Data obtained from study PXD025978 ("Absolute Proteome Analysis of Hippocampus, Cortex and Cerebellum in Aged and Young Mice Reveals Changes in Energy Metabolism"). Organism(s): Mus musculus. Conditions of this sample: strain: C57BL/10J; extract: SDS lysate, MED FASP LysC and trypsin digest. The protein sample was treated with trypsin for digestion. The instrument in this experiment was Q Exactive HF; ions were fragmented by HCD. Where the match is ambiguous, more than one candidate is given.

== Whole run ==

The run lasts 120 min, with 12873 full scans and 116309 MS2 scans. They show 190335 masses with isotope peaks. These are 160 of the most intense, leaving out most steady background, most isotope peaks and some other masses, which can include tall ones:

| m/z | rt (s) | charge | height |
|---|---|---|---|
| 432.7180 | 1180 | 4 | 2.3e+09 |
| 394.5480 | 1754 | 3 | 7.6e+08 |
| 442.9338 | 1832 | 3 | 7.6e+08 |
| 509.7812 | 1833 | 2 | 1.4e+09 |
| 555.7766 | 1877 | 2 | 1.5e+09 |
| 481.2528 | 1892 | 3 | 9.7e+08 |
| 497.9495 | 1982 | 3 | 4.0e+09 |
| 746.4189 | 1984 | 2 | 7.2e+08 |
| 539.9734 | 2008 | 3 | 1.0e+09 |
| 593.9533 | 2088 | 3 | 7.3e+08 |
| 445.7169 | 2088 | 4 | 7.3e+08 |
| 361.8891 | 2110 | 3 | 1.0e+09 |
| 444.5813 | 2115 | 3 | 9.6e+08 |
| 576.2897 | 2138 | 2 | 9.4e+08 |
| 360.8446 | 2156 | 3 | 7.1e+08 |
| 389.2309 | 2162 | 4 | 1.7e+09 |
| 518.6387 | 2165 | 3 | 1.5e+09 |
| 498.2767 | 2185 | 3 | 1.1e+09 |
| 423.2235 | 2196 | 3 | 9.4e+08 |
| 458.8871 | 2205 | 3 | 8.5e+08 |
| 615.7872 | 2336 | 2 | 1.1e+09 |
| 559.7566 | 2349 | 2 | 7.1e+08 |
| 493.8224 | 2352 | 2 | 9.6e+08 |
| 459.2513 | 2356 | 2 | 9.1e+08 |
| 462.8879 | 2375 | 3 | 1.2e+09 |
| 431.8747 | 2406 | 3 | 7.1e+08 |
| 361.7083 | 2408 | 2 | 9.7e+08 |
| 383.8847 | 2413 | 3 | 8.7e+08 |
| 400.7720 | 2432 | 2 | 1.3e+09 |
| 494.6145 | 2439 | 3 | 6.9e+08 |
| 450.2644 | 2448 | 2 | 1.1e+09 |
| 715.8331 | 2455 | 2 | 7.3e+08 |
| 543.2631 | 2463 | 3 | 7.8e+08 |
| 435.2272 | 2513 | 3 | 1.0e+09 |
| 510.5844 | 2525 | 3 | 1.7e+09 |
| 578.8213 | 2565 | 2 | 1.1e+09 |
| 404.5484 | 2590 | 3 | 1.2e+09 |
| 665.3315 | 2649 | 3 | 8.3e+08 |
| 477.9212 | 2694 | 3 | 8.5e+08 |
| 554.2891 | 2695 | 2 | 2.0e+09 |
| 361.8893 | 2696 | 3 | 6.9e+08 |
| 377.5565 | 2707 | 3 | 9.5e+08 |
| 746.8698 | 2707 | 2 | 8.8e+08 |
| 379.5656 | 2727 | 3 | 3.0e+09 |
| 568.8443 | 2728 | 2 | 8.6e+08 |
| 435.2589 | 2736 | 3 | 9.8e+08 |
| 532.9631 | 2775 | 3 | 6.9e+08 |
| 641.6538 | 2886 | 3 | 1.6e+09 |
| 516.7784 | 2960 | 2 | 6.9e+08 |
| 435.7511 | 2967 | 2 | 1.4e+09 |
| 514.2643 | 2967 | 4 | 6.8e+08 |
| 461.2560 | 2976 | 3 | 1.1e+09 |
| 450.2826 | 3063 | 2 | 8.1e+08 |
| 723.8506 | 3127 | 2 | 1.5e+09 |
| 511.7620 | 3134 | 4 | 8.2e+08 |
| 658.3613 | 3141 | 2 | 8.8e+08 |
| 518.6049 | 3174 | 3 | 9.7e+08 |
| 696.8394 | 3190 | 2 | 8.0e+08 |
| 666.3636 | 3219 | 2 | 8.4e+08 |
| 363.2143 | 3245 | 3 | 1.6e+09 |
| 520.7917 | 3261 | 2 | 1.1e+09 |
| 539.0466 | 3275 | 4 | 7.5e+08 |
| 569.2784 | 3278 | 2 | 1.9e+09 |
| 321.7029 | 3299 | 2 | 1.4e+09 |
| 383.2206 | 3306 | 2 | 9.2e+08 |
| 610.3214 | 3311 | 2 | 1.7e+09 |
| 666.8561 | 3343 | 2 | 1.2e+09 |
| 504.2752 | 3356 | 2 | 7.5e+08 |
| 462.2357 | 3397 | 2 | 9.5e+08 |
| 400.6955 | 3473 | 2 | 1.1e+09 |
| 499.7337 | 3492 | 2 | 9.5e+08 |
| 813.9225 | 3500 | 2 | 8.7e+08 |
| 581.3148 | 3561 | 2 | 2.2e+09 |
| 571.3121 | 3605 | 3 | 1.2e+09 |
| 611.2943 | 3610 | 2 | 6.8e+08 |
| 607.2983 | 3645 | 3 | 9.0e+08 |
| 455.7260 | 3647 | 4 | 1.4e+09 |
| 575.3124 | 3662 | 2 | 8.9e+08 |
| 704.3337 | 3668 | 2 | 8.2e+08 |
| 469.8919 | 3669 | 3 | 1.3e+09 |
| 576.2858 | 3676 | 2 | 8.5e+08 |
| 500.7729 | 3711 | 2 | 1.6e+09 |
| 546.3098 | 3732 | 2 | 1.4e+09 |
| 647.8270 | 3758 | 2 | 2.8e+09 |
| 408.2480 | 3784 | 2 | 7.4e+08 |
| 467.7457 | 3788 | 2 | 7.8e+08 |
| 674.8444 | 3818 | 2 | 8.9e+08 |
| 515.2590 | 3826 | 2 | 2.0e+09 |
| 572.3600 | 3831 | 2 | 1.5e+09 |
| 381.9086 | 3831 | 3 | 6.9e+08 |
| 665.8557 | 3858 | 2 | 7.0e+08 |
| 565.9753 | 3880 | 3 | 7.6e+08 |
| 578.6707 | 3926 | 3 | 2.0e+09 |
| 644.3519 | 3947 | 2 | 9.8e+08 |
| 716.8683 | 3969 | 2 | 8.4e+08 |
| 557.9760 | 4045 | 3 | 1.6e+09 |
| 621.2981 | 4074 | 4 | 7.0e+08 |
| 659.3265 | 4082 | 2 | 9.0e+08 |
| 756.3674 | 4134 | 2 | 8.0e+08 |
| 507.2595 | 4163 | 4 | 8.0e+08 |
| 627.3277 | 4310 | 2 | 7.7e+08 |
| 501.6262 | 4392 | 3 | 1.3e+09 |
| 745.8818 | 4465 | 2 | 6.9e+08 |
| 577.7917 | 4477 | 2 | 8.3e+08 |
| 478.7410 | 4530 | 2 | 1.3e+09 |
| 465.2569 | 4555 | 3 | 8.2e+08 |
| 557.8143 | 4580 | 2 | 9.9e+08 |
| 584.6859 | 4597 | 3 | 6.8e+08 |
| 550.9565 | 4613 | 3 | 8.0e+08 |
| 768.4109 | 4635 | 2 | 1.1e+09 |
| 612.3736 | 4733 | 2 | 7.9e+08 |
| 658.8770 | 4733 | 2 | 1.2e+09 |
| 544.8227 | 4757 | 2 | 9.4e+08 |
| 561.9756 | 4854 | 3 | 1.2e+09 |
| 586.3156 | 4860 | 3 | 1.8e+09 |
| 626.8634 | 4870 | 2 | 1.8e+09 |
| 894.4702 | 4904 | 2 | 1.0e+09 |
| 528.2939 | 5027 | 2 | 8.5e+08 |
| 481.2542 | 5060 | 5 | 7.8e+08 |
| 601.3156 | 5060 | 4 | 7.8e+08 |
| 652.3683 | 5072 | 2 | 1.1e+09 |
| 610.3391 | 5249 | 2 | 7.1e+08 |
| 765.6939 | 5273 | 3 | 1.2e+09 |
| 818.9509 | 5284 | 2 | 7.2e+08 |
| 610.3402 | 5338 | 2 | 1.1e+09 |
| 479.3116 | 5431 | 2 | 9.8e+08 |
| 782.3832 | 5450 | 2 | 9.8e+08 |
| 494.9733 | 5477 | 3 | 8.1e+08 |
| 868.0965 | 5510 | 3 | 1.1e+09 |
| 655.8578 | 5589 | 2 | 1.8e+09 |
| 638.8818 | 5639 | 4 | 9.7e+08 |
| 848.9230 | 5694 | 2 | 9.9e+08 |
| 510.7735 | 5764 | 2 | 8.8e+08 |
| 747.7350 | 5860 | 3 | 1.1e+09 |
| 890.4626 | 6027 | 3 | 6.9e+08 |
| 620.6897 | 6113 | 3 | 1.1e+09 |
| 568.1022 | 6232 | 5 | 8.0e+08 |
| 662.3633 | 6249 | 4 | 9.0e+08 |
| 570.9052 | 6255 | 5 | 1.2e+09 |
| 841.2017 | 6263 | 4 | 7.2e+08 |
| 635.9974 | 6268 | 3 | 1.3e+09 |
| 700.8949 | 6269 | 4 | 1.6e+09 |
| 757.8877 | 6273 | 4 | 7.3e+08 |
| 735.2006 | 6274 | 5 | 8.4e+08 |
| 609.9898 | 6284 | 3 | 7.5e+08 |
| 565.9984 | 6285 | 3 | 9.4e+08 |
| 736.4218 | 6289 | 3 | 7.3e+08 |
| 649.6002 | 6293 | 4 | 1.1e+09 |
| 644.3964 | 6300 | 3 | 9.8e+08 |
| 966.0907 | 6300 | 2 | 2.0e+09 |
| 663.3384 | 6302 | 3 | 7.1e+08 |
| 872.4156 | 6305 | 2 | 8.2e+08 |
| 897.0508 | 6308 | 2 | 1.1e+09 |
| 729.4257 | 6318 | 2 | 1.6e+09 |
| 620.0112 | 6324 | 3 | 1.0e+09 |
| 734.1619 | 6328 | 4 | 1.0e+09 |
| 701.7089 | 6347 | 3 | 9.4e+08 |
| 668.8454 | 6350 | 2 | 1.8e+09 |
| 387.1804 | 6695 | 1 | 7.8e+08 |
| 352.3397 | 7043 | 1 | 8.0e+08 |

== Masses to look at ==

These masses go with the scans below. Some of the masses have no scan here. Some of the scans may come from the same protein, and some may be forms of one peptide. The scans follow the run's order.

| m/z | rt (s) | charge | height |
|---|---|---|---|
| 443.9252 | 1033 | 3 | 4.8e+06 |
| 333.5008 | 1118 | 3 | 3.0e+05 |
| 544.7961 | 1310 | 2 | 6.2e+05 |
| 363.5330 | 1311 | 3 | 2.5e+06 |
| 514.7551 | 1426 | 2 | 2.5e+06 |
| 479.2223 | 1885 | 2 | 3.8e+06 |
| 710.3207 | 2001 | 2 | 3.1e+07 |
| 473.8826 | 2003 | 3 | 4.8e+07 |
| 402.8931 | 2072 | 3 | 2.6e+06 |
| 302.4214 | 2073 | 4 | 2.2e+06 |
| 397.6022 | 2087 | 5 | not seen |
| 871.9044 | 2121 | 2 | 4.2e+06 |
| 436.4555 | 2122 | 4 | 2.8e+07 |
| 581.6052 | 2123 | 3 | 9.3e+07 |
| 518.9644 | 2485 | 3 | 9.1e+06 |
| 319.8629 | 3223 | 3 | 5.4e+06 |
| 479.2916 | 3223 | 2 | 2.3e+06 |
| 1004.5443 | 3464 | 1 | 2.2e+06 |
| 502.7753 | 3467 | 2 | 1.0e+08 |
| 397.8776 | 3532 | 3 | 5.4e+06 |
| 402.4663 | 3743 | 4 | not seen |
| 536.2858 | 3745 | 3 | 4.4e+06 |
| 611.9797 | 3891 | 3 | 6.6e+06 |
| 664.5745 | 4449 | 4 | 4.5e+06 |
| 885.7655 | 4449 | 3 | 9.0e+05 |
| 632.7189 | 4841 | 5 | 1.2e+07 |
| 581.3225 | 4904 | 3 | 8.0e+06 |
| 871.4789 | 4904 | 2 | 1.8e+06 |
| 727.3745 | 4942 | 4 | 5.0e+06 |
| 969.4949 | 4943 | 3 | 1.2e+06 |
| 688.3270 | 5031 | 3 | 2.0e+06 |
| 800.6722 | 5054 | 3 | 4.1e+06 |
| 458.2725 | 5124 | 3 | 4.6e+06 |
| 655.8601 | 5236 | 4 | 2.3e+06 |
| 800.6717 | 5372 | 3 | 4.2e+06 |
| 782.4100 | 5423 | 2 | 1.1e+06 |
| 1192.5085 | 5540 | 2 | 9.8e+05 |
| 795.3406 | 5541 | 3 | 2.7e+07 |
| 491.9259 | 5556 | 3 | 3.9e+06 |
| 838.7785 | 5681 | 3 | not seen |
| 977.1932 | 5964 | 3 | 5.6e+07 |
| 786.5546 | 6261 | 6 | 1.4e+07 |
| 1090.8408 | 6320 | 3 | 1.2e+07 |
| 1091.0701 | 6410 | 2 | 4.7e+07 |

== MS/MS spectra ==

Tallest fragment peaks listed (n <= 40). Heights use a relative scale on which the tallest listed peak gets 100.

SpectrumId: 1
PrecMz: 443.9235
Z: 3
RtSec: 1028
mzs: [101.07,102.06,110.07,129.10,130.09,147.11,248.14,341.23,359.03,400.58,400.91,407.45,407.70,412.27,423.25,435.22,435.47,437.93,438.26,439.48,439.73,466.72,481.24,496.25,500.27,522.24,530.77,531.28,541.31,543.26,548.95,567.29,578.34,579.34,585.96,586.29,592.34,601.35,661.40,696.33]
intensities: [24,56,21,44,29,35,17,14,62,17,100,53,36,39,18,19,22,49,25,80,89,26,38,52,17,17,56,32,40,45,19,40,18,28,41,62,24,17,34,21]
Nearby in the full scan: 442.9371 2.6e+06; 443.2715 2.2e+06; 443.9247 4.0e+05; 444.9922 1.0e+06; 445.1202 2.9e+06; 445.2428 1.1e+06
Peak identities: 147.11 is y1 +K; 661.40 is y6; 341.23 is b3 +RIA; 412.27 is b4 +A; 541.31 is b5 +E; 500.27 is b9++; 592.34 is b11++ +LA; 129.10 is y1-H2O; 130.09 is y1-NH3; 101.07 is Q immonium; 102.06 is E immonium
Match: RIAAEQSSRLAK (90%)
Source protein: Dolichyl-diphosphooligosaccharide--protein glycosyltransferase subunit 2 (Rpn2, A2ACG7)

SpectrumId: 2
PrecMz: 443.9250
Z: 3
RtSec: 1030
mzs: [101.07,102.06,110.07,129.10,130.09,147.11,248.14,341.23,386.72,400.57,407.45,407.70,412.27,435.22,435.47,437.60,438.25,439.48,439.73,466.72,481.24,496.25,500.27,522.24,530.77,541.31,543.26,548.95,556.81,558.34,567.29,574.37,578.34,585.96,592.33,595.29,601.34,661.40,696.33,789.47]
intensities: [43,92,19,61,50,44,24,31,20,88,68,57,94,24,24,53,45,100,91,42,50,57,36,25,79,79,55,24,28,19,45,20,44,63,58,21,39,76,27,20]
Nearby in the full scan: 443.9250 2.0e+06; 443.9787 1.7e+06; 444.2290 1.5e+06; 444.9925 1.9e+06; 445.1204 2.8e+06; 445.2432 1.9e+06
Same precursor as scan 1 and at about the same time. Recurring here: scan 1's b3, b4, b5, b9++, b11++, y1 and y6.
Peak identities: 147.11 is y1 +K; 574.37 is y5; 661.40 is y6 +S; 789.47 is y7 +Q; 341.23 is b3 +RIA; 412.27 is b4 +A; 541.31 is b5 +E; 500.27 is b9++; 556.81 is b10++ +L; 592.33 is b11++ +A; 129.10 is y1-H2O; 130.09 is y1-NH3; 386.72 is y7-NH3++; 438.25 is parent-NH3+++; 101.07 is Q immonium; 102.06 is E immonium
Match: RIAAEQSSRLAK (99%)
Source protein: Dolichyl-diphosphooligosaccharide--protein glycosyltransferase subunit 2 (Rpn2, A2ACG7)

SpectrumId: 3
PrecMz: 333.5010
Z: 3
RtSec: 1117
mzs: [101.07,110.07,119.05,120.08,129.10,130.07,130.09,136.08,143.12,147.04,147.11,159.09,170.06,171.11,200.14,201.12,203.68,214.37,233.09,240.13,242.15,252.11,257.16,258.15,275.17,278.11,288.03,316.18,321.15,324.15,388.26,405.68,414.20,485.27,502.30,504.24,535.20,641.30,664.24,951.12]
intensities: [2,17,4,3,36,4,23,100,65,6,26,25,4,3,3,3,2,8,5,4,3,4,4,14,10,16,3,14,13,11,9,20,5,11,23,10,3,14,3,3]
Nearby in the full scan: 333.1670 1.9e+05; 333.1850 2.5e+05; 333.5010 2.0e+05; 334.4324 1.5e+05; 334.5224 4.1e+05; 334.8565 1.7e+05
Peak identities: none made
Match: no confident match

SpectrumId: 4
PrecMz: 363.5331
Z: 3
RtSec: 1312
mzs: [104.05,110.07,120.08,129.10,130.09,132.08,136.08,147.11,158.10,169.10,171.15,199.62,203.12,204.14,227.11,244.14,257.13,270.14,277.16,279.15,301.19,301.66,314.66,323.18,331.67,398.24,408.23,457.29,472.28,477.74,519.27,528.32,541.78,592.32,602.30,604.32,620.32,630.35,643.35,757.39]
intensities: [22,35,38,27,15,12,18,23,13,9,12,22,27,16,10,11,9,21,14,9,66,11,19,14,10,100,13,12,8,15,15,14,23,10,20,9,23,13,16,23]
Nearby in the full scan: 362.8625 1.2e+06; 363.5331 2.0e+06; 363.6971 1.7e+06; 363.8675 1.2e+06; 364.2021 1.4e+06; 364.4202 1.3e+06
Peak identities: 147.11 is y1 +K; 204.14 is y2 +G; 301.19 is y3 +P; 398.24 is y4 +P; 199.62 is y4++; 244.14 is b2 +SR; 519.27 is b4 +FQ; 620.32 is b5 +T; 129.10 is y1-H2O; 130.09 is y1-NH3; 227.11 is b2-NH3; 602.30 is b5-H2O; 301.66 is b5-H2O++; 592.32 is a5; 169.10 is internal AP; 270.14 is internal TAP; 120.08 is F immonium
Match: SRFQTAPPGK (99%)
Source protein: Mitochondrial carnitine/acylcarnitine carrier protein (Slc25a20, Q9Z2Z6)

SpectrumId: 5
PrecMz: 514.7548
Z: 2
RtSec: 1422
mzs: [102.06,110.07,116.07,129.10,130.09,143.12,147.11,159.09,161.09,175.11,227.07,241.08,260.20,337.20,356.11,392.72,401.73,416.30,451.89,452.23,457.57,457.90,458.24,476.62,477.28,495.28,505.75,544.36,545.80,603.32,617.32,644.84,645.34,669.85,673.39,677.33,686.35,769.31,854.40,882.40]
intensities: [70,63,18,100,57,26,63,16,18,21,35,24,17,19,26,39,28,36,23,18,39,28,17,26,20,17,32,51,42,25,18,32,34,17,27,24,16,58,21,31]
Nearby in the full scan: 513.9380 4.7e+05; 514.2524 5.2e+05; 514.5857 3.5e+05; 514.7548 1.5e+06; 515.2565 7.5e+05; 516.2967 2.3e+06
Peak identities: 147.11 is y1 +K; 260.20 is y2 +L; 416.30 is y3 +R; 544.36 is y4 +Q; 673.39 is y5 +E; 337.20 is y5++; 401.73 is y6++ +E; 227.07 is b2 +(-17.03)-QD; 356.11 is b3 +E; 769.31 is b6 +EQR; 882.40 is b7 +L; 129.10 is y1-H2O; 130.09 is y1-NH3; 392.72 is y6-H2O++; 854.40 is a7; 505.75 is parent-H2O++; 102.06 is E immonium
Match: (-17.03)-QDEEQRLK (99%)
Source protein: Calreticulin (Calr, P14211)

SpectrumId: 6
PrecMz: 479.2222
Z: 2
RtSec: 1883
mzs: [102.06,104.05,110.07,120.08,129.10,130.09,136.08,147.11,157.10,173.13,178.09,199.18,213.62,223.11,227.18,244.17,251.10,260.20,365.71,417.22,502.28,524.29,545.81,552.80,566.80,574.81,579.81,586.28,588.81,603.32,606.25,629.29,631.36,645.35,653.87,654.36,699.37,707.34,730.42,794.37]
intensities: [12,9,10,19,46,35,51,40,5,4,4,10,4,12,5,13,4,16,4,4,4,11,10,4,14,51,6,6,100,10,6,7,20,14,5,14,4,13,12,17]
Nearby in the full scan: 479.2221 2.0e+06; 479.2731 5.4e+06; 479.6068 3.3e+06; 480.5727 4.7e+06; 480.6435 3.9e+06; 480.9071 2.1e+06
Peak identities: 147.11 is y1 +K; 707.34 is y7; 794.37 is y8 +S; 251.10 is b2 +YS; 129.10 is y1-H2O; 130.09 is y1-NH3; 223.11 is a2; 136.08 is Y immonium
Match: YSGTLDCAK (90%)
Source protein: Mitochondrial carnitine/acylcarnitine carrier protein (Slc25a20, Q9Z2Z6)

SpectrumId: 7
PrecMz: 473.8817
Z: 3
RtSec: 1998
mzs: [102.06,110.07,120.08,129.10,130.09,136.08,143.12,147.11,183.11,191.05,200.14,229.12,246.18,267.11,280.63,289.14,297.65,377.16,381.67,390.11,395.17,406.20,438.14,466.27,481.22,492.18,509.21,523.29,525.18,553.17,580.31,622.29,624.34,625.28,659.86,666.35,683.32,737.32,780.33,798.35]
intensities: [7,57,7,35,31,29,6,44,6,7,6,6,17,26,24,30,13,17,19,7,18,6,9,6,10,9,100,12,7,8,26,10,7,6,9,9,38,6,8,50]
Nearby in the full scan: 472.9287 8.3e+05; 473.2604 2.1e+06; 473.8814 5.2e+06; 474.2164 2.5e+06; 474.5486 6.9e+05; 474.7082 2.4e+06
Peak identities: 147.11 is y1 +K; 246.18 is y2 +V; 466.27 is y4 +GY; 523.29 is y5 +G; 580.31 is y6 +G; 683.32 is y7 +C; 798.35 is y8 +D; 267.11 is b2 +HE; 395.17 is b3 +Q; 509.21 is b4 +N; 622.29 is b5 +I; 737.32 is b6 +D; 129.10 is y1-H2O; 130.09 is y1-NH3; 780.33 is y8-H2O; 377.16 is b3-H2O; 492.18 is b4-NH3; 481.22 is a4; 229.12 is internal ID; 102.06 is E immonium; 110.07 is H immonium; 136.08 is Y immonium
Match: HEQNIDCGGGYVK (99%)
Source protein: Calreticulin (Calr, P14211)

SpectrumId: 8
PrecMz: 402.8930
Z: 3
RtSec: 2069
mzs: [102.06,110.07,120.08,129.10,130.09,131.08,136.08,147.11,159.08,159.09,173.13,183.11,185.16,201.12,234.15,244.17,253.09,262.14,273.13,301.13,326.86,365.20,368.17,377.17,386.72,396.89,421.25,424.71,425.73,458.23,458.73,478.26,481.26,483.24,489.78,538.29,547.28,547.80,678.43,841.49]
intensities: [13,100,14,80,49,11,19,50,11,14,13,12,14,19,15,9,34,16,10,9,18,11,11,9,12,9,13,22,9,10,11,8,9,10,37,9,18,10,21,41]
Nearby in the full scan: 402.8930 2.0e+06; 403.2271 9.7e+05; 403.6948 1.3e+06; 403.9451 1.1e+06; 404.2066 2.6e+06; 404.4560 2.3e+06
Peak identities: 147.11 is y1 +K; 678.43 is y5; 841.49 is y6 +Y; 421.25 is y6++; 489.78 is y7++ +H; 326.86 is y7+++; 547.28 is y8++ +D; 365.20 is y8+++; 424.71 is b6++; 129.10 is y1-H2O; 130.09 is y1-NH3; 481.26 is y7-NH3++; 538.29 is y8-H2O++; 201.12 is a2; 396.89 is parent-H2O+++; 253.09 is internal DH; 273.13 is internal HY-CO; 301.13 is internal HY; 110.07 is H immonium; 136.08 is Y immonium
Match: LDHYYRIVK (99%)
Source protein: Phosphorylase b kinase regulatory subunit beta (Phkb, Q7TSH2)

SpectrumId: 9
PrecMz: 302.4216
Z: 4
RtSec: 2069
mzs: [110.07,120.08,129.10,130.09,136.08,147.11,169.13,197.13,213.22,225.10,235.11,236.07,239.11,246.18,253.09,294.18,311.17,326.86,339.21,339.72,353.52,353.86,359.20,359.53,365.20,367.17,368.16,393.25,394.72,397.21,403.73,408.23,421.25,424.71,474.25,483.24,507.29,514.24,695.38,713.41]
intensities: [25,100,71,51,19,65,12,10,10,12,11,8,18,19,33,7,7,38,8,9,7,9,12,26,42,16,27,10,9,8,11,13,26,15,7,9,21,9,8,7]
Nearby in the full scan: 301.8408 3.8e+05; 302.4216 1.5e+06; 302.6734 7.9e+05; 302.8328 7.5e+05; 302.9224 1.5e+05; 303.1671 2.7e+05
Same neutral mass as scan 8, in a different charge state and at about the same time. Shared peaks include scan 8's b6++, y1, y6++, y7+++ and y8+++.
Peak identities: 147.11 is y1 +K; 246.18 is y2 +V; 339.72 is y5++ +YRI; 421.25 is y6++ +Y; 326.86 is y7+++ +H; 365.20 is y8+++ +D; 424.71 is b6++; 129.10 is y1-H2O; 130.09 is y1-NH3; 110.07 is H immonium; 136.08 is Y immonium
Match: LDHYYRIVK (99%)
Source protein: Phosphorylase b kinase regulatory subunit beta (Phkb, Q7TSH2)

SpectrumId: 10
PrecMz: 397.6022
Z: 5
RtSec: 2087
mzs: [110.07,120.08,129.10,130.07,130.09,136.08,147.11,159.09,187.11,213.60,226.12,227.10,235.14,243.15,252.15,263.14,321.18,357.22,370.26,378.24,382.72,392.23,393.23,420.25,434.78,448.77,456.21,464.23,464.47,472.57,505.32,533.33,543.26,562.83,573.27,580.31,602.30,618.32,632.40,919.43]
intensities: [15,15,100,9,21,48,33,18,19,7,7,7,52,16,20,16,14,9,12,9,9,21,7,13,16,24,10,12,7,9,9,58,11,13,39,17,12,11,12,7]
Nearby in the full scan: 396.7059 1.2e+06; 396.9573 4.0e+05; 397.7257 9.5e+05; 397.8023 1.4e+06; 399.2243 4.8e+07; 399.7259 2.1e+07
Peak identities: 147.11 is y1 +K; 252.15 is y4++ +ERA; 618.32 is y5 +D; 919.43 is y7 +DW; 573.27 is y9++ +PE; 472.57 is y12+++ +AAK; 543.26 is y14+++ +PD; 357.22 is b3 +IKD; 129.10 is y1-H2O; 130.09 is y1-NH3; 243.15 is y4-H2O++; 456.21 is internal KDPD; 580.31 is internal PDAAKP; 159.09 is W immonium
Match: IKDPDAAKPEDWDERAK (90%)
Source protein: Calreticulin (Calr, P14211)

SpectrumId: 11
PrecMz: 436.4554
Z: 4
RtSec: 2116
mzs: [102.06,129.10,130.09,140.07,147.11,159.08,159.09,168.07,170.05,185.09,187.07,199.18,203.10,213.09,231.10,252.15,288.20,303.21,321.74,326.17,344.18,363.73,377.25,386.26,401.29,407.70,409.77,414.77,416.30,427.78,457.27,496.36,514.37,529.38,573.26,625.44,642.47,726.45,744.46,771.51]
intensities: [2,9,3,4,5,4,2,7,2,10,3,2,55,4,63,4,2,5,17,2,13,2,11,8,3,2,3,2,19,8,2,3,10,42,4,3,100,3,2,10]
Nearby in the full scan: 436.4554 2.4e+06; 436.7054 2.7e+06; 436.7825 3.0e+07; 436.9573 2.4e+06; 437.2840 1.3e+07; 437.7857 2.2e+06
Compared with scan 10, this peptide measures about 241.18 Da lighter. Shared peaks include scan 10's y1, y4++ and y9++.
Peak identities: 147.11 is y1 +K; 252.15 is y4++ +ERA; 573.26 is y9++; 407.70 is y14++++; 213.09 is b2 +DP; 129.10 is y1-H2O; 130.09 is y1-NH3; 185.09 is a2; 102.06 is E immonium; 159.09 is W immonium
Match: DPDAAKPEDWDERAK (90%)
Source protein: Calreticulin (Calr, P14211)

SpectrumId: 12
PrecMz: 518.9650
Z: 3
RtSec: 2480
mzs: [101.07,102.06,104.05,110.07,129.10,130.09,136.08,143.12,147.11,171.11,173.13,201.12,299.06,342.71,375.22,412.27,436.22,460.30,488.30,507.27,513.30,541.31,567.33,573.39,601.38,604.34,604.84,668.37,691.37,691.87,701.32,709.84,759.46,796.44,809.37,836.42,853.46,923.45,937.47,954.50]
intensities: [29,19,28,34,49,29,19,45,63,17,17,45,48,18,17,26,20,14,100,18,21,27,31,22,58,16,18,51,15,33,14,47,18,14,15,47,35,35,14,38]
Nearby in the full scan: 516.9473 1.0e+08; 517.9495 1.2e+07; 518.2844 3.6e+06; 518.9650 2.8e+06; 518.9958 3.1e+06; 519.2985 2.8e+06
Peak identities: 147.11 is y1 +K; 567.33 is y4 +YTR; 668.37 is y5 +T; 796.44 is y6 +Q; 853.46 is y7 +G; 954.50 is y8 +T; 375.22 is b3 +RAF; 488.30 is b4 +I; 601.38 is b5 +I; 759.46 is b7 +TG; 129.10 is y1-H2O; 130.09 is y1-NH3; 836.42 is y7-NH3; 937.47 is y8-NH3; 342.71 is b6-H2O++; 460.30 is a4; 573.39 is a5; 101.07 is Q immonium; 136.08 is Y immonium
Match: RAFIITGQTYTRK (99%)
Source protein: Adenylosuccinate lyase (Adsl, P54822)

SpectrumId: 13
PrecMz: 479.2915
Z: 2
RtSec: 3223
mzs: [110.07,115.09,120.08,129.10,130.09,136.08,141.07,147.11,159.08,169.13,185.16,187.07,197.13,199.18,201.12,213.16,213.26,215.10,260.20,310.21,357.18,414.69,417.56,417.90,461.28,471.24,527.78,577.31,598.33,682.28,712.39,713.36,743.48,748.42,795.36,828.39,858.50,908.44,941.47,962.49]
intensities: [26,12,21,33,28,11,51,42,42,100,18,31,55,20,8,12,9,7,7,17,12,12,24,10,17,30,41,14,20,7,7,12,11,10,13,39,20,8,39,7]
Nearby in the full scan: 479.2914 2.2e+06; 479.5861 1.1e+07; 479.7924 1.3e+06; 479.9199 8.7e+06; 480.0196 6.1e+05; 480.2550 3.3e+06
Peak identities: 147.11 is y1 +K; 743.48 is y6; 858.50 is y7 +D; 215.10 is b2 +VD; 712.39 is b6; 129.10 is y1-H2O; 130.09 is y1-NH3
Match: VDLDRLVK (90%)
Source protein: Phosphorylase b kinase regulatory subunit beta (Phkb, Q7TSH2)

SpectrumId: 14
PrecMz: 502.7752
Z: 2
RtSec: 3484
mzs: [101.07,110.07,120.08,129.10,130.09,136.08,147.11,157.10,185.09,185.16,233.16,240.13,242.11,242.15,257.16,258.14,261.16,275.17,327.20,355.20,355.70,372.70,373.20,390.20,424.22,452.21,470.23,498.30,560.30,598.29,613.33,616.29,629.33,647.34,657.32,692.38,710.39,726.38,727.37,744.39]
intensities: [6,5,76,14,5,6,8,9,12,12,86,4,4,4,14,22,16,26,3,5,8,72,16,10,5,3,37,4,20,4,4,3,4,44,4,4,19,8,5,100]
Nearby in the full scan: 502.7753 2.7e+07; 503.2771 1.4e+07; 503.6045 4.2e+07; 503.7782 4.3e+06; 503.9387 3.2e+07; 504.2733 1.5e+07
Peak identities: 147.11 is y1 +K; 275.17 is y2 +Q; 390.20 is y3 +D; 560.30 is y5 +GL; 647.34 is y6 +S; 744.39 is y7 +P; 372.70 is y7++; 261.16 is b2 +LF; 129.10 is y1-H2O; 130.09 is y1-NH3; 257.16 is y2-H2O; 258.14 is y2-NH3; 629.33 is y6-H2O; 726.38 is y7-H2O; 233.16 is a2; 157.10 is internal PS-CO; 185.09 is internal PS; 242.11 is internal PSG; 470.23 is internal PSGLD; 598.29 is internal PSGLDQ; 101.07 is Q immonium; 120.08 is F immonium
Match: LFPSGLDQK (95%)
Source protein: Calreticulin (Calr, P14211)

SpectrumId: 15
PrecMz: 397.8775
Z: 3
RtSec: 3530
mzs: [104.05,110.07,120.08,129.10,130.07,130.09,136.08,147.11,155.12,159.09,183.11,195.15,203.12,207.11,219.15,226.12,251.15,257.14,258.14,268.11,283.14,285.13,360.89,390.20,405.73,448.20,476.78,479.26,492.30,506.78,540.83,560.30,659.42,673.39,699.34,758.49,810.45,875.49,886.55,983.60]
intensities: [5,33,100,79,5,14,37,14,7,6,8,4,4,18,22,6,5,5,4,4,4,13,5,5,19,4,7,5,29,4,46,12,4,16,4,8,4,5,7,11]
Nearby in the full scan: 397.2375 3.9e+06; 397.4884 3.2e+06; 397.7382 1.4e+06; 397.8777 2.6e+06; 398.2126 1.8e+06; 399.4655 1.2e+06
Peak identities: 147.11 is y1 +K; 390.20 is y3 +NE; 560.30 is y5 +GI; 673.39 is y6 +L; 810.45 is y7 +H; 405.73 is y7++; 479.26 is y8++ +F; 129.10 is y1-H2O; 130.09 is y1-NH3; 258.14 is y2-H2O; 130.07 is y2-NH3++; 207.11 is a2; 251.15 is internal HL; 257.14 is internal FH-CO; 285.13 is internal FH; 448.20 is internal YFH; 110.07 is H immonium; 120.08 is F immonium; 136.08 is Y immonium
Match: AYFHLGINEK (99%)
Source protein: Phosphorylase b kinase regulatory subunit beta (Phkb, Q7TSH2)
Further peaks fit a co-eluting peptide: FVMKPPQVVRVGTK, charge 4, m/z 397.24; its peaks: 659.42 is y6; 758.49 is y7; 886.55 is y8; 983.60 is y9

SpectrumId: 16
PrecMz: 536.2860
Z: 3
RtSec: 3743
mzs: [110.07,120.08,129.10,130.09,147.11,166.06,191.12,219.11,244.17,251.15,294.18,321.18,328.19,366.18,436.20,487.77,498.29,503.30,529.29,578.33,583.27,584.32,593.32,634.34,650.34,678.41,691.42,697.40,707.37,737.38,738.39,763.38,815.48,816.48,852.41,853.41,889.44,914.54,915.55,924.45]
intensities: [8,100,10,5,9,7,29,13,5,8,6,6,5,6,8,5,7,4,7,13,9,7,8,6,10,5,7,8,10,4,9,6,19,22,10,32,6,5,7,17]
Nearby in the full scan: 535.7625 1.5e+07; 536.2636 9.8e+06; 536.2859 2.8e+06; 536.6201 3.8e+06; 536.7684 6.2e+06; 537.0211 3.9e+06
Peak identities: 147.11 is y1 +K; 503.30 is y4 +EAR; 634.34 is y5 +M; 763.38 is y6 +E; 584.32 is b5; 697.40 is b6 +L; 129.10 is y1-H2O; 130.09 is y1-NH3; 120.08 is F immonium
Match: DNRVVLFEMEARK (99%)
Source protein: Copine-3 (Cpne3, Q8BT60)
Further peaks fit a co-eluting peptide: IHDIVLVGGSTRIPK, charge 3, m/z 535.66; its peaks: 244.17 is y2; 251.15 is b2; 366.18 is b3; 578.33 is b5; 691.42 is b6; 815.48 is y8; 914.54 is y9

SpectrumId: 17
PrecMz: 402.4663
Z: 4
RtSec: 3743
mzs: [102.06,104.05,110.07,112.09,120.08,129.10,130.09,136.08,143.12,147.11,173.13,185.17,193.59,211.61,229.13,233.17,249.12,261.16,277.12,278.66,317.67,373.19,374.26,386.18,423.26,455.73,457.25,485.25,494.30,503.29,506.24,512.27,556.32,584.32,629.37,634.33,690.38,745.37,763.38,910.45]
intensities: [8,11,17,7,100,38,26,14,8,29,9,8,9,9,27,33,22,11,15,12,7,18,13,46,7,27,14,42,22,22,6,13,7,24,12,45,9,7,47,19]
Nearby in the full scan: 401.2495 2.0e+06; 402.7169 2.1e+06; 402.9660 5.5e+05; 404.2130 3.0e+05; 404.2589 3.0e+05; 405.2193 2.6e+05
The same neutral mass as scan 16, at another charge and at about the same time. Recurring here: that scan's b5, y1, y4, y5 and y6.
Peak identities: 147.11 is y1 +K; 503.29 is y4 +EAR; 634.33 is y5 +M; 317.67 is y5++; 763.38 is y6 +E; 910.45 is y7 +F; 455.73 is y7++; 512.27 is y8++ +L; 386.18 is b3 +DNR; 193.59 is b3++; 485.25 is b4 +V; 584.32 is b5 +V; 129.10 is y1-H2O; 130.09 is y1-NH3; 745.37 is y6-H2O; 373.19 is y6-H2O++; 457.25 is a4; 556.32 is a5; 233.17 is internal LF-CO; 249.12 is internal FE-CO; 261.16 is internal LF; 277.12 is internal FE; 102.06 is E immonium; 104.05 is M immonium; 112.09 is R-NH3 immonium; 120.08 is F immonium
Match: DNRVVLFEMEARK (99%)
Source protein: Copine-3 (Cpne3, Q8BT60)

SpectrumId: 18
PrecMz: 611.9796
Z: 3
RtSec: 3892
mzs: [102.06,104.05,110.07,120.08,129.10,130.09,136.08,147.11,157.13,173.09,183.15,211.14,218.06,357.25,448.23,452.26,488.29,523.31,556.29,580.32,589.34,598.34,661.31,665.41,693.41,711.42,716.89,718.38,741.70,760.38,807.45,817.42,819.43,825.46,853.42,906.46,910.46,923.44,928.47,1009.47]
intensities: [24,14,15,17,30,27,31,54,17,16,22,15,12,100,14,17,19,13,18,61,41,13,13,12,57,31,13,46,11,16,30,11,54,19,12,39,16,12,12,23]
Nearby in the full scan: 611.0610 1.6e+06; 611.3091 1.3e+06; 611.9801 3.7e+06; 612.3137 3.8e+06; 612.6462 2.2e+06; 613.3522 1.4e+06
Peak identities: 147.11 is y1 +K; 357.25 is y3 +PI; 488.29 is y4 +M; 589.34 is y5 +T; 718.38 is y6 +E; 819.43 is y7 +T; 906.46 is y8 +S; 1009.47 is y9 +C; 817.42 is y15++; 598.34 is b6; 711.42 is b7 +L; 825.46 is b8 +N; 928.47 is b9 +C; 129.10 is y1-H2O; 130.09 is y1-NH3; 452.26 is b4-H2O; 580.32 is b6-H2O; 693.41 is b7-H2O; 807.45 is b8-H2O; 910.46 is b9-H2O; 102.06 is a1; 173.09 is a2; 183.15 is internal PI-CO; 211.14 is internal PI; 218.06 is internal NC; 104.05 is M immonium
Match: EALRAGLNCSTETMPIK (99%)
Source protein: Eukaryotic translation initiation factor 2 subunit 1 (Eif2s1, Q6ZWX6)

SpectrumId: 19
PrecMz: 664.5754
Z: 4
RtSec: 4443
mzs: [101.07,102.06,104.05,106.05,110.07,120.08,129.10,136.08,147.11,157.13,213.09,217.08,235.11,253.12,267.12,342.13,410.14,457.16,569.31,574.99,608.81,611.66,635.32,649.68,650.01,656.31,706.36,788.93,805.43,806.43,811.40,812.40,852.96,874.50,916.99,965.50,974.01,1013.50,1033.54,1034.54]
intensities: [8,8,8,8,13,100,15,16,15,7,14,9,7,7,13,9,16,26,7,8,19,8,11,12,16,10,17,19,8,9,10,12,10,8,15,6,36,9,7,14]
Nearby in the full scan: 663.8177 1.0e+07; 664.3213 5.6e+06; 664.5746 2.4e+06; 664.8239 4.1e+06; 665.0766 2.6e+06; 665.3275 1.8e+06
Peak identities: 106.05 is y1 +S; 253.12 is y2 +F; 788.93 is b13++; 852.96 is b14++ +Q; 916.99 is b15++ +Q; 611.66 is b15+++; 974.01 is b16++ +N; 649.68 is b16+++; 235.11 is y2-H2O; 965.50 is b16-NH3++; 213.09 is internal PD; 342.13 is internal PDE; 457.16 is internal PDED; 101.07 is Q immonium; 102.06 is E immonium; 110.07 is H immonium; 120.08 is F immonium; 650.01 is b16+++ isotope
Match: RGHFPFTHVRLLDQQNPDEDFS (90%)
Source protein: Adapter molecule crk (Crk, Q64010)
Further peaks fit a co-eluting peptide: MYDLVAGSQCLK, charge 2, m/z 664.32; its peaks: 147.11 is y1; 410.14 is b3; 635.32 is y6; 706.36 is y7; 805.43 is y8; 1033.54 is y10

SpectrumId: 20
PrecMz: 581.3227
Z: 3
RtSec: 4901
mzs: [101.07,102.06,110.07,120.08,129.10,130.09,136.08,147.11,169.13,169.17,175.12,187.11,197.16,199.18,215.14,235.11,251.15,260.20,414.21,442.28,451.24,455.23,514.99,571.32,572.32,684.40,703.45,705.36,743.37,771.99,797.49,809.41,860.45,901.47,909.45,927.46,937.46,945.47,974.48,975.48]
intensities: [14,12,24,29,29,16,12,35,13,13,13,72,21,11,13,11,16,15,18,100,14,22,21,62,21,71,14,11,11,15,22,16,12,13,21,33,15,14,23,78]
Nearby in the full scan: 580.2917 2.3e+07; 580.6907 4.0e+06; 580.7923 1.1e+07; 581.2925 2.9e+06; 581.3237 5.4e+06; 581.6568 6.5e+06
Peak identities: 175.12 is y1 +R; 442.28 is y4 +PVA; 571.32 is y5 +E; 684.40 is y6 +I; 797.49 is y7 +L; 251.15 is b2 +IH; 414.21 is b3 +Y; 743.37 is b6 +LDT; 945.47 is b8 +TT; 927.46 is b8-H2O; 102.06 is E immonium; 110.07 is H immonium; 136.08 is Y immonium
Match: IHYLDTTTLIEPVAR (99%)
Source protein: Adapter molecule crk (Crk, Q64010)

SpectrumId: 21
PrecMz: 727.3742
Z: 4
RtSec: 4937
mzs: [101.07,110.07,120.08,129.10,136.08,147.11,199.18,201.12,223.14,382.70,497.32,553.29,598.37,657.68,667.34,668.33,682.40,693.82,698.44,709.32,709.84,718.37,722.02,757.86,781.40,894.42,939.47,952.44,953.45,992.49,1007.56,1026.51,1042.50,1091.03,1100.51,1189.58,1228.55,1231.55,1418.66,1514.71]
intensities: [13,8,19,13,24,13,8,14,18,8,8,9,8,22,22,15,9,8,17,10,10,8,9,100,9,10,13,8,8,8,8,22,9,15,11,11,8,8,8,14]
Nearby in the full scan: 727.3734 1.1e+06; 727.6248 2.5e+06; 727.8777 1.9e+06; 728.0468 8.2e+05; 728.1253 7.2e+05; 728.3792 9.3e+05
Peak identities: 147.11 is y1 +K; 553.29 is y4 +CFR; 668.33 is y5 +D; 781.40 is y6 +L; 939.47 is y8 +GT; 1026.51 is y9 +S; 1189.58 is y10 +Y; 709.32 is y12++ +PM; 1514.71 is y13 +P; 757.86 is y13++; 1042.50 is y19++; 1091.03 is y20++ +P; 497.32 is b4; 598.37 is b5 +T; 1007.56 is b9; 129.10 is y1-H2O; 120.08 is b2-NH3++; 201.12 is internal SL; 101.07 is Q immonium; 136.08 is Y immonium
Match: VRLQTQPPSLSGQPPMYSGTLDCFRK (99%)
Source protein: Mitochondrial carnitine/acylcarnitine carrier protein (Slc25a20, Q9Z2Z6)

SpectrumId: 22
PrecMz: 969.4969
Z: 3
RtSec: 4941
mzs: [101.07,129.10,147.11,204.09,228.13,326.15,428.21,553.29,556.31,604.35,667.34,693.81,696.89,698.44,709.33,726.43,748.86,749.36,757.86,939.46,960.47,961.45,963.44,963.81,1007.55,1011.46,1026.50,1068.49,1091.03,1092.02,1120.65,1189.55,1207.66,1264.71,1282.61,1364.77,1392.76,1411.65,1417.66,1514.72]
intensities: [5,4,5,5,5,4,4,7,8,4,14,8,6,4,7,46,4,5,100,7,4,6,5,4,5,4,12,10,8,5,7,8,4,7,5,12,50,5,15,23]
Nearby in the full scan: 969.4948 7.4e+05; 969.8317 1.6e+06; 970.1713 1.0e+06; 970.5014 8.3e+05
The same neutral mass as scan 21, at another charge and at about the same time. Recurring here: scan 21's y4, y8, y9, y10, y12++, y13, y13++ and y20++.
Peak identities: 147.11 is y1 +K; 553.29 is y4 +CFR; 939.46 is y8; 1026.50 is y9 +S; 1189.55 is y10 +Y; 1417.66 is y12 +PM; 709.33 is y12++; 1514.72 is y13 +P; 757.86 is y13++; 1091.03 is y20++; 726.43 is b6; 1007.55 is b9 +PPS; 1120.65 is b10 +L; 1207.66 is b11 +S; 604.35 is b11++; 1264.71 is b12 +G; 1392.76 is b13 +Q; 696.89 is b13++; 129.10 is y1-H2O; 326.15 is y5-NH3++; 748.86 is y13-H2O++; 749.36 is y13-NH3++; 698.44 is a6; 1364.77 is a13; 963.81 is parent-NH3+++; 101.07 is Q immonium
Match: VRLQTQPPSLSGQPPMYSGTLDCFRK (90%)
Source protein: Mitochondrial carnitine/acylcarnitine carrier protein (Slc25a20, Q9Z2Z6)

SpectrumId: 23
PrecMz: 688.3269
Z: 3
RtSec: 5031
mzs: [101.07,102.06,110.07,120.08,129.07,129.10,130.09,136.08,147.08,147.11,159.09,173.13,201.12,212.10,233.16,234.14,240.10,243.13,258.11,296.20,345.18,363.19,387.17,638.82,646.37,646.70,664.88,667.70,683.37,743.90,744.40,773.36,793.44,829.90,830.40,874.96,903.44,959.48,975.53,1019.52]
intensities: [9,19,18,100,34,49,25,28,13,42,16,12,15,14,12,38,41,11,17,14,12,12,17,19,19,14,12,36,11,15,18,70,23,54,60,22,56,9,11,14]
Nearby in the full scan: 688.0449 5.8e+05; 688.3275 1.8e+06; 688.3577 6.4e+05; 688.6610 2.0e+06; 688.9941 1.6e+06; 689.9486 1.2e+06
Peak identities: 147.11 is y1 +K; 234.14 is y2 +S; 363.19 is y3 +E; 1019.52 is y8; 638.82 is y10++ +AW; 773.36 is y13++ +D(-18.01)GD; 829.90 is y14++ +L; 903.44 is y15++ +F; 258.11 is b2 +EQ; 129.10 is y1-H2O; 130.09 is y1-NH3; 345.18 is y3-H2O; 240.10 is b2-H2O; 387.17 is b3-H2O; 102.06 is a1; 101.07 is Q immonium; 120.08 is F immonium; 159.09 is W immonium; 830.40 is y14++ isotope
Match: EQFLD(-18.01)GDAWTNRWVESK (45%); else EQFLDGD(-18.01)AWTNRWVESK (45%)
These differ only in where the modification sits.
Source protein: Calreticulin (Calr, P14211)

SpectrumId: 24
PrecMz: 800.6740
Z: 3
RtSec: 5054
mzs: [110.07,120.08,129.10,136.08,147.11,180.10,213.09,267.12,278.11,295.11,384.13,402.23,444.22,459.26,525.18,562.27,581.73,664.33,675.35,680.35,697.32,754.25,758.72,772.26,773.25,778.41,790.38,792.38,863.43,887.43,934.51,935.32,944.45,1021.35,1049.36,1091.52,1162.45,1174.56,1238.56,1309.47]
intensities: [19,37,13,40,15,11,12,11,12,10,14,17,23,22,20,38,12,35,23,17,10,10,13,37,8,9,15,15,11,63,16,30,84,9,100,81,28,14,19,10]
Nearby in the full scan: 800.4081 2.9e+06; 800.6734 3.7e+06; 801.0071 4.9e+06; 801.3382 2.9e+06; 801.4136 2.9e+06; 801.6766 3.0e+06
Peak identities: 147.11 is y1 +K; 402.23 is y4 +PGT; 459.26 is y5 +G; 562.27 is y6 +C; 675.35 is y7 +I; 790.38 is y8 +D; 887.43 is y9 +P; 444.22 is y9++; 944.45 is y10 +G; 1091.52 is y11 +F; 1238.56 is y12 +M(+15.99); 384.13 is b3 +DMH; 772.26 is b7; 935.32 is b8 +Y; 1049.36 is b9 +N; 525.18 is b9++; 1162.45 is b10 +I; 581.73 is b10++; 1309.47 is b11 +M(+15.99); 129.10 is y1-H2O; 1174.56 is y12-CH4SO; 754.25 is b7-H2O; 213.09 is internal PD; 267.12 is internal M(+15.99)F-CO; 278.11 is internal YN; 295.11 is internal M(+15.99)F; 110.07 is H immonium; 120.08 is F immonium; 136.08 is Y immonium
Match: DMHGDSEYNIM(+15.99)FGPDICGPGTK (99%)
Source protein: Calreticulin (Calr, P14211)

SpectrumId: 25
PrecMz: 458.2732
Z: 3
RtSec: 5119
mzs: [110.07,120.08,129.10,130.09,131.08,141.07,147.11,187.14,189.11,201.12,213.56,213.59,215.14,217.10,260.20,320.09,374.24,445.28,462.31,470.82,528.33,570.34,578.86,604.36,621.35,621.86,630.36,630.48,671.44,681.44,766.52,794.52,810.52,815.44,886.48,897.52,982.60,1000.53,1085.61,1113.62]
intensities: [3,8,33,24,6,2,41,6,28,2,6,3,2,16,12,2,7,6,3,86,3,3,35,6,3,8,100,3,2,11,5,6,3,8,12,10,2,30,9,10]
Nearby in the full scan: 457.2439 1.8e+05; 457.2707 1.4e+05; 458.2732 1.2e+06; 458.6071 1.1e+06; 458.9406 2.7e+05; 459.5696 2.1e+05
Peak identities: 147.11 is y1 +K; 260.20 is y2 +L; 374.24 is y3 +N; 445.28 is y4 +A; 671.44 is y6 +LL; 470.82 is y8++ +IR; 528.33 is y9++ +D; 578.86 is y10++ +T; 630.36 is y11++ +C; 217.10 is b2 +IC; 815.44 is b7; 1113.62 is b10 +LAN; 129.10 is y1-H2O; 130.09 is y1-NH3; 810.52 is y7-NH3; 462.31 is y8-NH3++; 570.34 is y10-NH3++; 621.35 is y11-H2O++; 189.11 is a2; 1085.61 is a10; 320.09 is internal CTD
Match: ICTDIRLLANLK (99%)
Source protein: Adenylosuccinate lyase (Adsl, P54822)

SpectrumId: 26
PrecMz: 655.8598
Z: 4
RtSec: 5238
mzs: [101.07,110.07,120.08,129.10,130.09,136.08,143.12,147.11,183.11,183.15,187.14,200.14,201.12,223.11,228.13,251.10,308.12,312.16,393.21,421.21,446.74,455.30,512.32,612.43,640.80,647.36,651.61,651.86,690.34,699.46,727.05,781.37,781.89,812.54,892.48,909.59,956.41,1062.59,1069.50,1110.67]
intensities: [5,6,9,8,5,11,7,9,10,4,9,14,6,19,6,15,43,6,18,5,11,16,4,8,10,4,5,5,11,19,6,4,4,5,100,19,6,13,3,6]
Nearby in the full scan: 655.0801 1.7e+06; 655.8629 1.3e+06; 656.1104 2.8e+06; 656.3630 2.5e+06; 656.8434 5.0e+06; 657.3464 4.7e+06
Peak identities: 147.11 is y1 +K; 612.43 is y5; 699.46 is y6 +S; 812.54 is y7 +L; 909.59 is y8 +P; 455.30 is y8++; 512.32 is y9++ +N; 1110.67 is y10 +S; 727.05 is y20+++; 228.13 is b2 +QV; 129.10 is y1-H2O; 130.09 is y1-NH3; 312.16 is b3-NH3; 640.80 is b12-H2O++; 690.34 is b13-H2O++; 101.07 is a1; 200.14 is a2; 651.61 is parent-NH3++++; 110.07 is H immonium; 120.08 is F immonium; 651.86 is parent-NH3++++ isotope
Match: QVTLGAFGHEEEVISNPLSPRVIK (90%)
Source protein: Phosphorylase b kinase regulatory subunit beta (Phkb, Q7TSH2)
Further peaks fit a co-eluting peptide: SYGIPFIETSAK, charge 2, m/z 656.84; its peaks: 251.10 is b2; 308.12 is b3; 421.21 is b4; 892.48 is y8; 1062.59 is y10

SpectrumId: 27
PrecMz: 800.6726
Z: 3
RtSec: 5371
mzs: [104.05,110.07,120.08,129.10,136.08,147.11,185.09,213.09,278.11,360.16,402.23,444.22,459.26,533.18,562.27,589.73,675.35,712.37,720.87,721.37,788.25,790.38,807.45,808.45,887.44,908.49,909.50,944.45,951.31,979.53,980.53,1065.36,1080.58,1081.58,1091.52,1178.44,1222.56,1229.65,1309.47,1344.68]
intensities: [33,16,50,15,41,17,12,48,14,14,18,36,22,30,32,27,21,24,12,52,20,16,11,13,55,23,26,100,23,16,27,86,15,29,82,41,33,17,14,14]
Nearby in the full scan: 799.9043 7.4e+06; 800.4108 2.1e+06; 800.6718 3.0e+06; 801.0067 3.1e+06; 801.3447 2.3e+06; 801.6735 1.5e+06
The same precursor as scan 24, but 5 min later. A modification may sit on another residue here, which would move the fragments between the two sites. Recurring here: scan 24's y5, y6, y7, y8, y9, y9++, y10 and y11.
Peak identities: 147.11 is y1 +K; 402.23 is y4 +PGT; 459.26 is y5 +G; 562.27 is y6 +C; 675.35 is y7 +I; 790.38 is y8 +D; 887.44 is y9 +P; 444.22 is y9++; 944.45 is y10 +G; 1091.52 is y11 +F; 1222.56 is y12 +M; 788.25 is b7; 951.31 is b8 +Y; 1065.36 is b9 +N; 533.18 is b9++; 1178.44 is b10 +I; 589.73 is b10++; 129.10 is y1-H2O; 185.09 is internal PD-CO; 213.09 is internal PD; 278.11 is internal YN; 104.05 is M immonium; 110.07 is H immonium; 120.08 is F immonium; 136.08 is Y immonium
Match: DM(+15.99)HGDSEYNIMFGPDICGPGTK (99%)
Source protein: Calreticulin (Calr, P14211)

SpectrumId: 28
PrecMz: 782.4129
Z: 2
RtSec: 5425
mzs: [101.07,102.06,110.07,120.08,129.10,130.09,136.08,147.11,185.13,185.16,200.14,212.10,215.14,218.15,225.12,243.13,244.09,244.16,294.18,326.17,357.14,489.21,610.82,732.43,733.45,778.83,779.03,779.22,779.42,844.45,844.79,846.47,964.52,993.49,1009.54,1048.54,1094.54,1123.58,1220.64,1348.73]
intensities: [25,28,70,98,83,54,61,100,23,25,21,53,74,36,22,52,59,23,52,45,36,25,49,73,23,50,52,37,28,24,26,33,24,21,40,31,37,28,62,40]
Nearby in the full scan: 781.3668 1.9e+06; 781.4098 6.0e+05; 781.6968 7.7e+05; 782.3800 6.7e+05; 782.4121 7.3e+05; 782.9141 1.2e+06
Peak identities: 147.11 is y1 +K; 294.18 is y2 +F; 732.43 is y6; 846.47 is y7 +N; 1009.54 is y8 +Y; 1123.58 is y9 +N; 1220.64 is y10 +P; 610.82 is y10++; 243.13 is b2 +EL; 129.10 is y1-H2O; 130.09 is y1-NH3; 225.12 is b2-H2O; 326.17 is b3-H2O; 102.06 is a1; 215.14 is a2; 212.10 is internal PN; 489.21 is internal PNYN; 120.08 is F immonium; 136.08 is Y immonium
Match: ELTPNYNPDIIFK (90%)
Source protein: Indian hedgehog protein (Ihh, P97812) (or a close relative)

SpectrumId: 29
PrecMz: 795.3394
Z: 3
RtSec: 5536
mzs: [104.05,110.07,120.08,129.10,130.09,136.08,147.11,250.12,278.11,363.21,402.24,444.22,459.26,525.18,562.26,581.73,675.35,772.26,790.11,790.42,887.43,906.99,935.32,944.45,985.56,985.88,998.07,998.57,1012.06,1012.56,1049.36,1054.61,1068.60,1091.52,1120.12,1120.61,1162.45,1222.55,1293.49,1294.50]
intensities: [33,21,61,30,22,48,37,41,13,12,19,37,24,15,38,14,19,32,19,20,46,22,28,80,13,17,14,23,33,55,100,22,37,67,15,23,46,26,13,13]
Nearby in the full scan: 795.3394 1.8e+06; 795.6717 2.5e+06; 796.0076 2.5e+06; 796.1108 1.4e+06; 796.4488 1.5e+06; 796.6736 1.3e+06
Against scan 27, this peptide measures about 16.00 Da lighter. Recurring here: that scan's y5, y6, y7, y9, y9++, y10, y11 and y12. Moved by the same mass, divided by the ion's charge: scan 27's b7 to 772.26, b8 to 935.32, b9 to 1049.36, b9++ to 525.18, b10 to 1162.45.
Peak identities: 147.11 is y1 +K; 402.24 is y4 +PGT; 459.26 is y5 +G; 562.26 is y6 +C; 675.35 is y7 +I; 887.43 is y9 +PD; 444.22 is y9++; 944.45 is y10 +G; 1091.52 is y11 +F; 1222.55 is y12 +M; 772.26 is b7; 935.32 is b8 +Y; 1049.36 is b9 +N; 525.18 is b9++; 1162.45 is b10 +I; 581.73 is b10++; 1293.49 is b11 +M; 129.10 is y1-H2O; 130.09 is y1-NH3; 278.11 is internal YN; 104.05 is M immonium; 110.07 is H immonium; 120.08 is F immonium; 136.08 is Y immonium; 1294.50 is b11 isotope
Match: DMHGDSEYNIMFGPDICGPGTK (99%)
Source protein: Calreticulin (Calr, P14211)

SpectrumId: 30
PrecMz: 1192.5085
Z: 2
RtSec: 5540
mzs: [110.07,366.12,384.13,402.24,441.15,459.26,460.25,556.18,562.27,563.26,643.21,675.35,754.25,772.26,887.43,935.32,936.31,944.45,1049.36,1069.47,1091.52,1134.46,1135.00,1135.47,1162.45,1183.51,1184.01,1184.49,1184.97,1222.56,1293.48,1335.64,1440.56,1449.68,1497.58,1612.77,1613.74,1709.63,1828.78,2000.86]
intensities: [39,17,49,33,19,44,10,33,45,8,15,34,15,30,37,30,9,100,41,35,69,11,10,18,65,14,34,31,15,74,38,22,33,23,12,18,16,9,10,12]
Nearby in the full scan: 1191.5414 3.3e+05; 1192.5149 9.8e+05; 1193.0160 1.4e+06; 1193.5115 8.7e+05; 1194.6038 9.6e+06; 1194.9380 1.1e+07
Same neutral mass as scan 29, at another charge and at about the same time. Shared peaks include that scan's y4, y5, y6, y7, y9, y10, y11 and y12.
Peak identities: 402.24 is y4; 459.26 is y5 +G; 562.27 is y6 +C; 675.35 is y7 +I; 887.43 is y9 +PD; 944.45 is y10 +G; 1091.52 is y11 +F; 1222.56 is y12 +M; 1335.64 is y13 +I; 1449.68 is y14 +N; 1612.77 is y15 +Y; 2000.86 is y19; 1069.47 is y20++ +H; 384.13 is b3 +DMH; 441.15 is b4 +G; 556.18 is b5 +D; 643.21 is b6 +S; 772.26 is b7 +E; 935.32 is b8 +Y; 1049.36 is b9 +N; 1162.45 is b10 +I; 1293.48 is b11 +M; 1440.56 is b12 +F; 1497.58 is b13 +G; 366.12 is b3-H2O; 754.25 is b7-H2O; 1183.51 is parent-H2O++; 110.07 is H immonium; 1184.01 is parent-H2O++ isotope
Match: DMHGDSEYNIMFGPDICGPGTK (99%)
Source protein: Calreticulin (Calr, P14211)

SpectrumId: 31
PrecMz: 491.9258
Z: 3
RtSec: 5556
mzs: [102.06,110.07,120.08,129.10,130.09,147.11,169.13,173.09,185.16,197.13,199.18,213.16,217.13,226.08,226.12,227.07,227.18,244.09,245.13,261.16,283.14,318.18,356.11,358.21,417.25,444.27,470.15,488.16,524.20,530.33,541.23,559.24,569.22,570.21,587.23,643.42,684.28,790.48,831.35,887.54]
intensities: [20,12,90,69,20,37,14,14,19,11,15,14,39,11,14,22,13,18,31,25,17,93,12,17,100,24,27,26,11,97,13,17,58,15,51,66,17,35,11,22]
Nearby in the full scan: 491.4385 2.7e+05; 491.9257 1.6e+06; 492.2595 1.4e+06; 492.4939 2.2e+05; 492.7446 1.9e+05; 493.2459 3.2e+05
Peak identities: 147.11 is y1 +K; 261.16 is y2 +N; 318.18 is y3 +G; 417.25 is y4 +V; 530.33 is y5 +L; 643.42 is y6 +L; 790.48 is y7 +F; 887.54 is y8 +P; 444.27 is y8++; 488.16 is b4; 587.23 is b5 +V; 684.28 is b6 +P; 831.35 is b7 +F; 129.10 is y1-H2O; 130.09 is y1-NH3; 227.07 is b2-H2O; 356.11 is b3-H2O; 470.15 is b4-H2O; 569.22 is b5-H2O; 570.21 is b5-NH3; 102.06 is a1; 559.24 is a5; 169.13 is internal VP-CO; 185.16 is internal LV-CO; 197.13 is internal VP; 199.18 is internal LL-CO; 213.16 is internal LV; 217.13 is internal PF-CO; 226.08 is internal EN-H2O; 227.18 is internal LL; 244.09 is internal EN; 245.13 is internal PF; 358.21 is internal PFL; 120.08 is F immonium
Match: EDENVPFLLVGNK (99%)
Source protein: Ras-related protein Ral-A (Rala, P63321)

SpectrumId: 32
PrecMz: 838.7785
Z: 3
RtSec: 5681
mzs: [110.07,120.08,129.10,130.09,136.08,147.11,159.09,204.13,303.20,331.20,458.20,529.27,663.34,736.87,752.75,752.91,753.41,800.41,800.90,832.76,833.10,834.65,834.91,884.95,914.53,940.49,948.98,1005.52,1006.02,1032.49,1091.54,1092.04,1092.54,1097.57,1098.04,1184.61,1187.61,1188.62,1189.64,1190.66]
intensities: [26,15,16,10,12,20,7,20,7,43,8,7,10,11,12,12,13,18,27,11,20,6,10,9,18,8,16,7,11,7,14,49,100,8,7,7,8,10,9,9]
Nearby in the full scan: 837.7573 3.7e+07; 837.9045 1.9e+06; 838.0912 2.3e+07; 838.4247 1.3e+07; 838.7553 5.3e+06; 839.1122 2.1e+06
Peak identities: 147.11 is y1 +K; 204.13 is y2 +G; 303.20 is y3 +V; 914.53 is y9; 1190.66 is y11 +FQ(+0.98); 458.20 is b4; 1187.61 is b11; 800.90 is b14++ +HFQ(+0.98); 884.95 is b16++ +PA; 948.98 is b17++ +Q; 1005.52 is b18++ +L; 1184.61 is b22++; 129.10 is y1-H2O; 130.09 is y1-NH3; 1097.57 is b20-H2O++; 1098.04 is b20-NH3++; 832.76 is parent-H2O+++; 833.10 is parent-NH3+++; 110.07 is H immonium; 120.08 is F immonium; 1006.02 is b18++ isotope; 1188.62 is b11 isotope
Match: DRADLPTLGFTHFQ(+0.98)PAQLTTVGK (55%); else DRADLPTLGFTHFQPAQLTTVGK via the M+1 peak (20%)
The 1 Da shift has two readings: isotope or deamidation.
Source protein: Adenylosuccinate lyase (Adsl, P54822), if the peptide is right

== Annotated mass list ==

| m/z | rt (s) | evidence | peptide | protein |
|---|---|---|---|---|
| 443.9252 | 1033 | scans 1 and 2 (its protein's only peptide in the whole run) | RIAAEQSSRLAK | Rpn2 (rests on one peptide) |
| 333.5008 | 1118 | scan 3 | unlabelled | - |
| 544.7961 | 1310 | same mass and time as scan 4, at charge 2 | SRFQTAPPGK | Slc25a20 |
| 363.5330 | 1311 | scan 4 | SRFQTAPPGK | Slc25a20 |
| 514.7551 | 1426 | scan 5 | (-17.03)-QDEEQRLK | Calr |
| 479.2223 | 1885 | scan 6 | YSGTLDCAK | Slc25a20 |
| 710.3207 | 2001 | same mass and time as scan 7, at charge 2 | HEQNIDCGGGYVK | Calr |
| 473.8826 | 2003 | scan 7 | HEQNIDCGGGYVK | Calr |
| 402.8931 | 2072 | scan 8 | LDHYYRIVK | Phkb |
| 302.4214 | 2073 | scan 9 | LDHYYRIVK | Phkb |
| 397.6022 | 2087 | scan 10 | IKDPDAAKPEDWDERAK | Calr |
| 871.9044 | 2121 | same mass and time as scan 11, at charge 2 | DPDAAKPEDWDERAK | Calr |
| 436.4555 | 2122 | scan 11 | DPDAAKPEDWDERAK | Calr |
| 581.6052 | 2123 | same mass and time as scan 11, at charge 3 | DPDAAKPEDWDERAK | Calr |
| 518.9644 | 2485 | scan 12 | RAFIITGQTYTRK | Adsl |
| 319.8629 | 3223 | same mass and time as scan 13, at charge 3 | VDLDRLVK | Phkb |
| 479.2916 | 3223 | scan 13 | VDLDRLVK | Phkb |
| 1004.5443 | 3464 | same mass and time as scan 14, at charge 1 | LFPSGLDQK | Calr |
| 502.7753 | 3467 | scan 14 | LFPSGLDQK | Calr |
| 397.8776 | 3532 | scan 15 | AYFHLGINEK | Phkb |
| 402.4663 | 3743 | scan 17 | DNRVVLFEMEARK | Cpne3 |
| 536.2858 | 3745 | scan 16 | DNRVVLFEMEARK | Cpne3 |
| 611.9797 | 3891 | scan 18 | EALRAGLNCSTETMPIK | Eif2s1 |
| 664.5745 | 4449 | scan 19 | RGHFPFTHVRLLDQQNPDEDFS | Crk |
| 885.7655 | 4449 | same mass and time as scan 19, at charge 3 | RGHFPFTHVRLLDQQNPDEDFS | Crk |
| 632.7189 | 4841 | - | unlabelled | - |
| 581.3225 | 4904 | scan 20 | IHYLDTTTLIEPVAR | Crk |
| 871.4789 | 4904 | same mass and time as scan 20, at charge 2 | IHYLDTTTLIEPVAR | Crk |
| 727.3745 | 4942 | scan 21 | VRLQTQPPSLSGQPPMYSGTLDCFRK | Slc25a20 |
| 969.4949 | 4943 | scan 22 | VRLQTQPPSLSGQPPMYSGTLDCFRK | Slc25a20 |
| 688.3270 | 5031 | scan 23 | EQFLD(-18.01)GDAWTNRWVESK (site uncertain) | Calr |
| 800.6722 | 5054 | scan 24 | DMHGDSEYNIM(+15.99)FGPDICGPGTK | Calr |
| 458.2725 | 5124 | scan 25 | ICTDIRLLANLK | Adsl |
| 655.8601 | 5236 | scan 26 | QVTLGAFGHEEEVISNPLSPRVIK | Phkb |
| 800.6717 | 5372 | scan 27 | DM(+15.99)HGDSEYNIMFGPDICGPGTK | Calr |
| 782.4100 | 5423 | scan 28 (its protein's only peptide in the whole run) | ELTPNYNPDIIFK | Ihh (or a close relative) (rests on one peptide) |
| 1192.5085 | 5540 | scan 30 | DMHGDSEYNIMFGPDICGPGTK | Calr |
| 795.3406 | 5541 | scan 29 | DMHGDSEYNIMFGPDICGPGTK | Calr |
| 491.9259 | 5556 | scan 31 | EDENVPFLLVGNK | Rala |
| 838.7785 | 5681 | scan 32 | DRADLPTLGFTHFQ(+0.98)PAQLTTVGK (uncertain) | Adsl, if the peptide is right |
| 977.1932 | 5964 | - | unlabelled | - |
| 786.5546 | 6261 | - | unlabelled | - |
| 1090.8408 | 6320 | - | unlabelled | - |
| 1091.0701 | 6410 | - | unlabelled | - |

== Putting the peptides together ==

- Scans 4, 6, 21 and 22: 3 peptides of Mitochondrial carnitine/acylcarnitine carrier protein (Slc25a20, Q9Z2Z6). These scans cover residues 36-61, 149-157 and 235-244 of its 301 residues.
- Scans 5, 7, 10, 11, 14, 23, 24, 27, 29 and 30: 7 peptides of Calreticulin (Calr, P14211). These scans cover residues 25-41, 99-142, 208-224 and 361-368 of its 416 residues.
- Scans 8, 9, 13, 15 and 26: 4 peptides of Phosphorylase b kinase regulatory subunit beta (Phkb, Q7TSH2). These scans cover residues 41-49, 529-538, 801-824 and 1014-1021 of its 1085 residues.
- Scans 12 and 25: 2 peptides of Adenylosuccinate lyase (Adsl, P54822). These scans cover residues 234-246 and 265-276 of its 484 residues. Scan 32 may belong here too.
- Scans 19 and 20: 2 peptides of Adapter molecule crk (Crk, Q64010). These scans cover residues 106-120 and 283-304 of its 304 residues.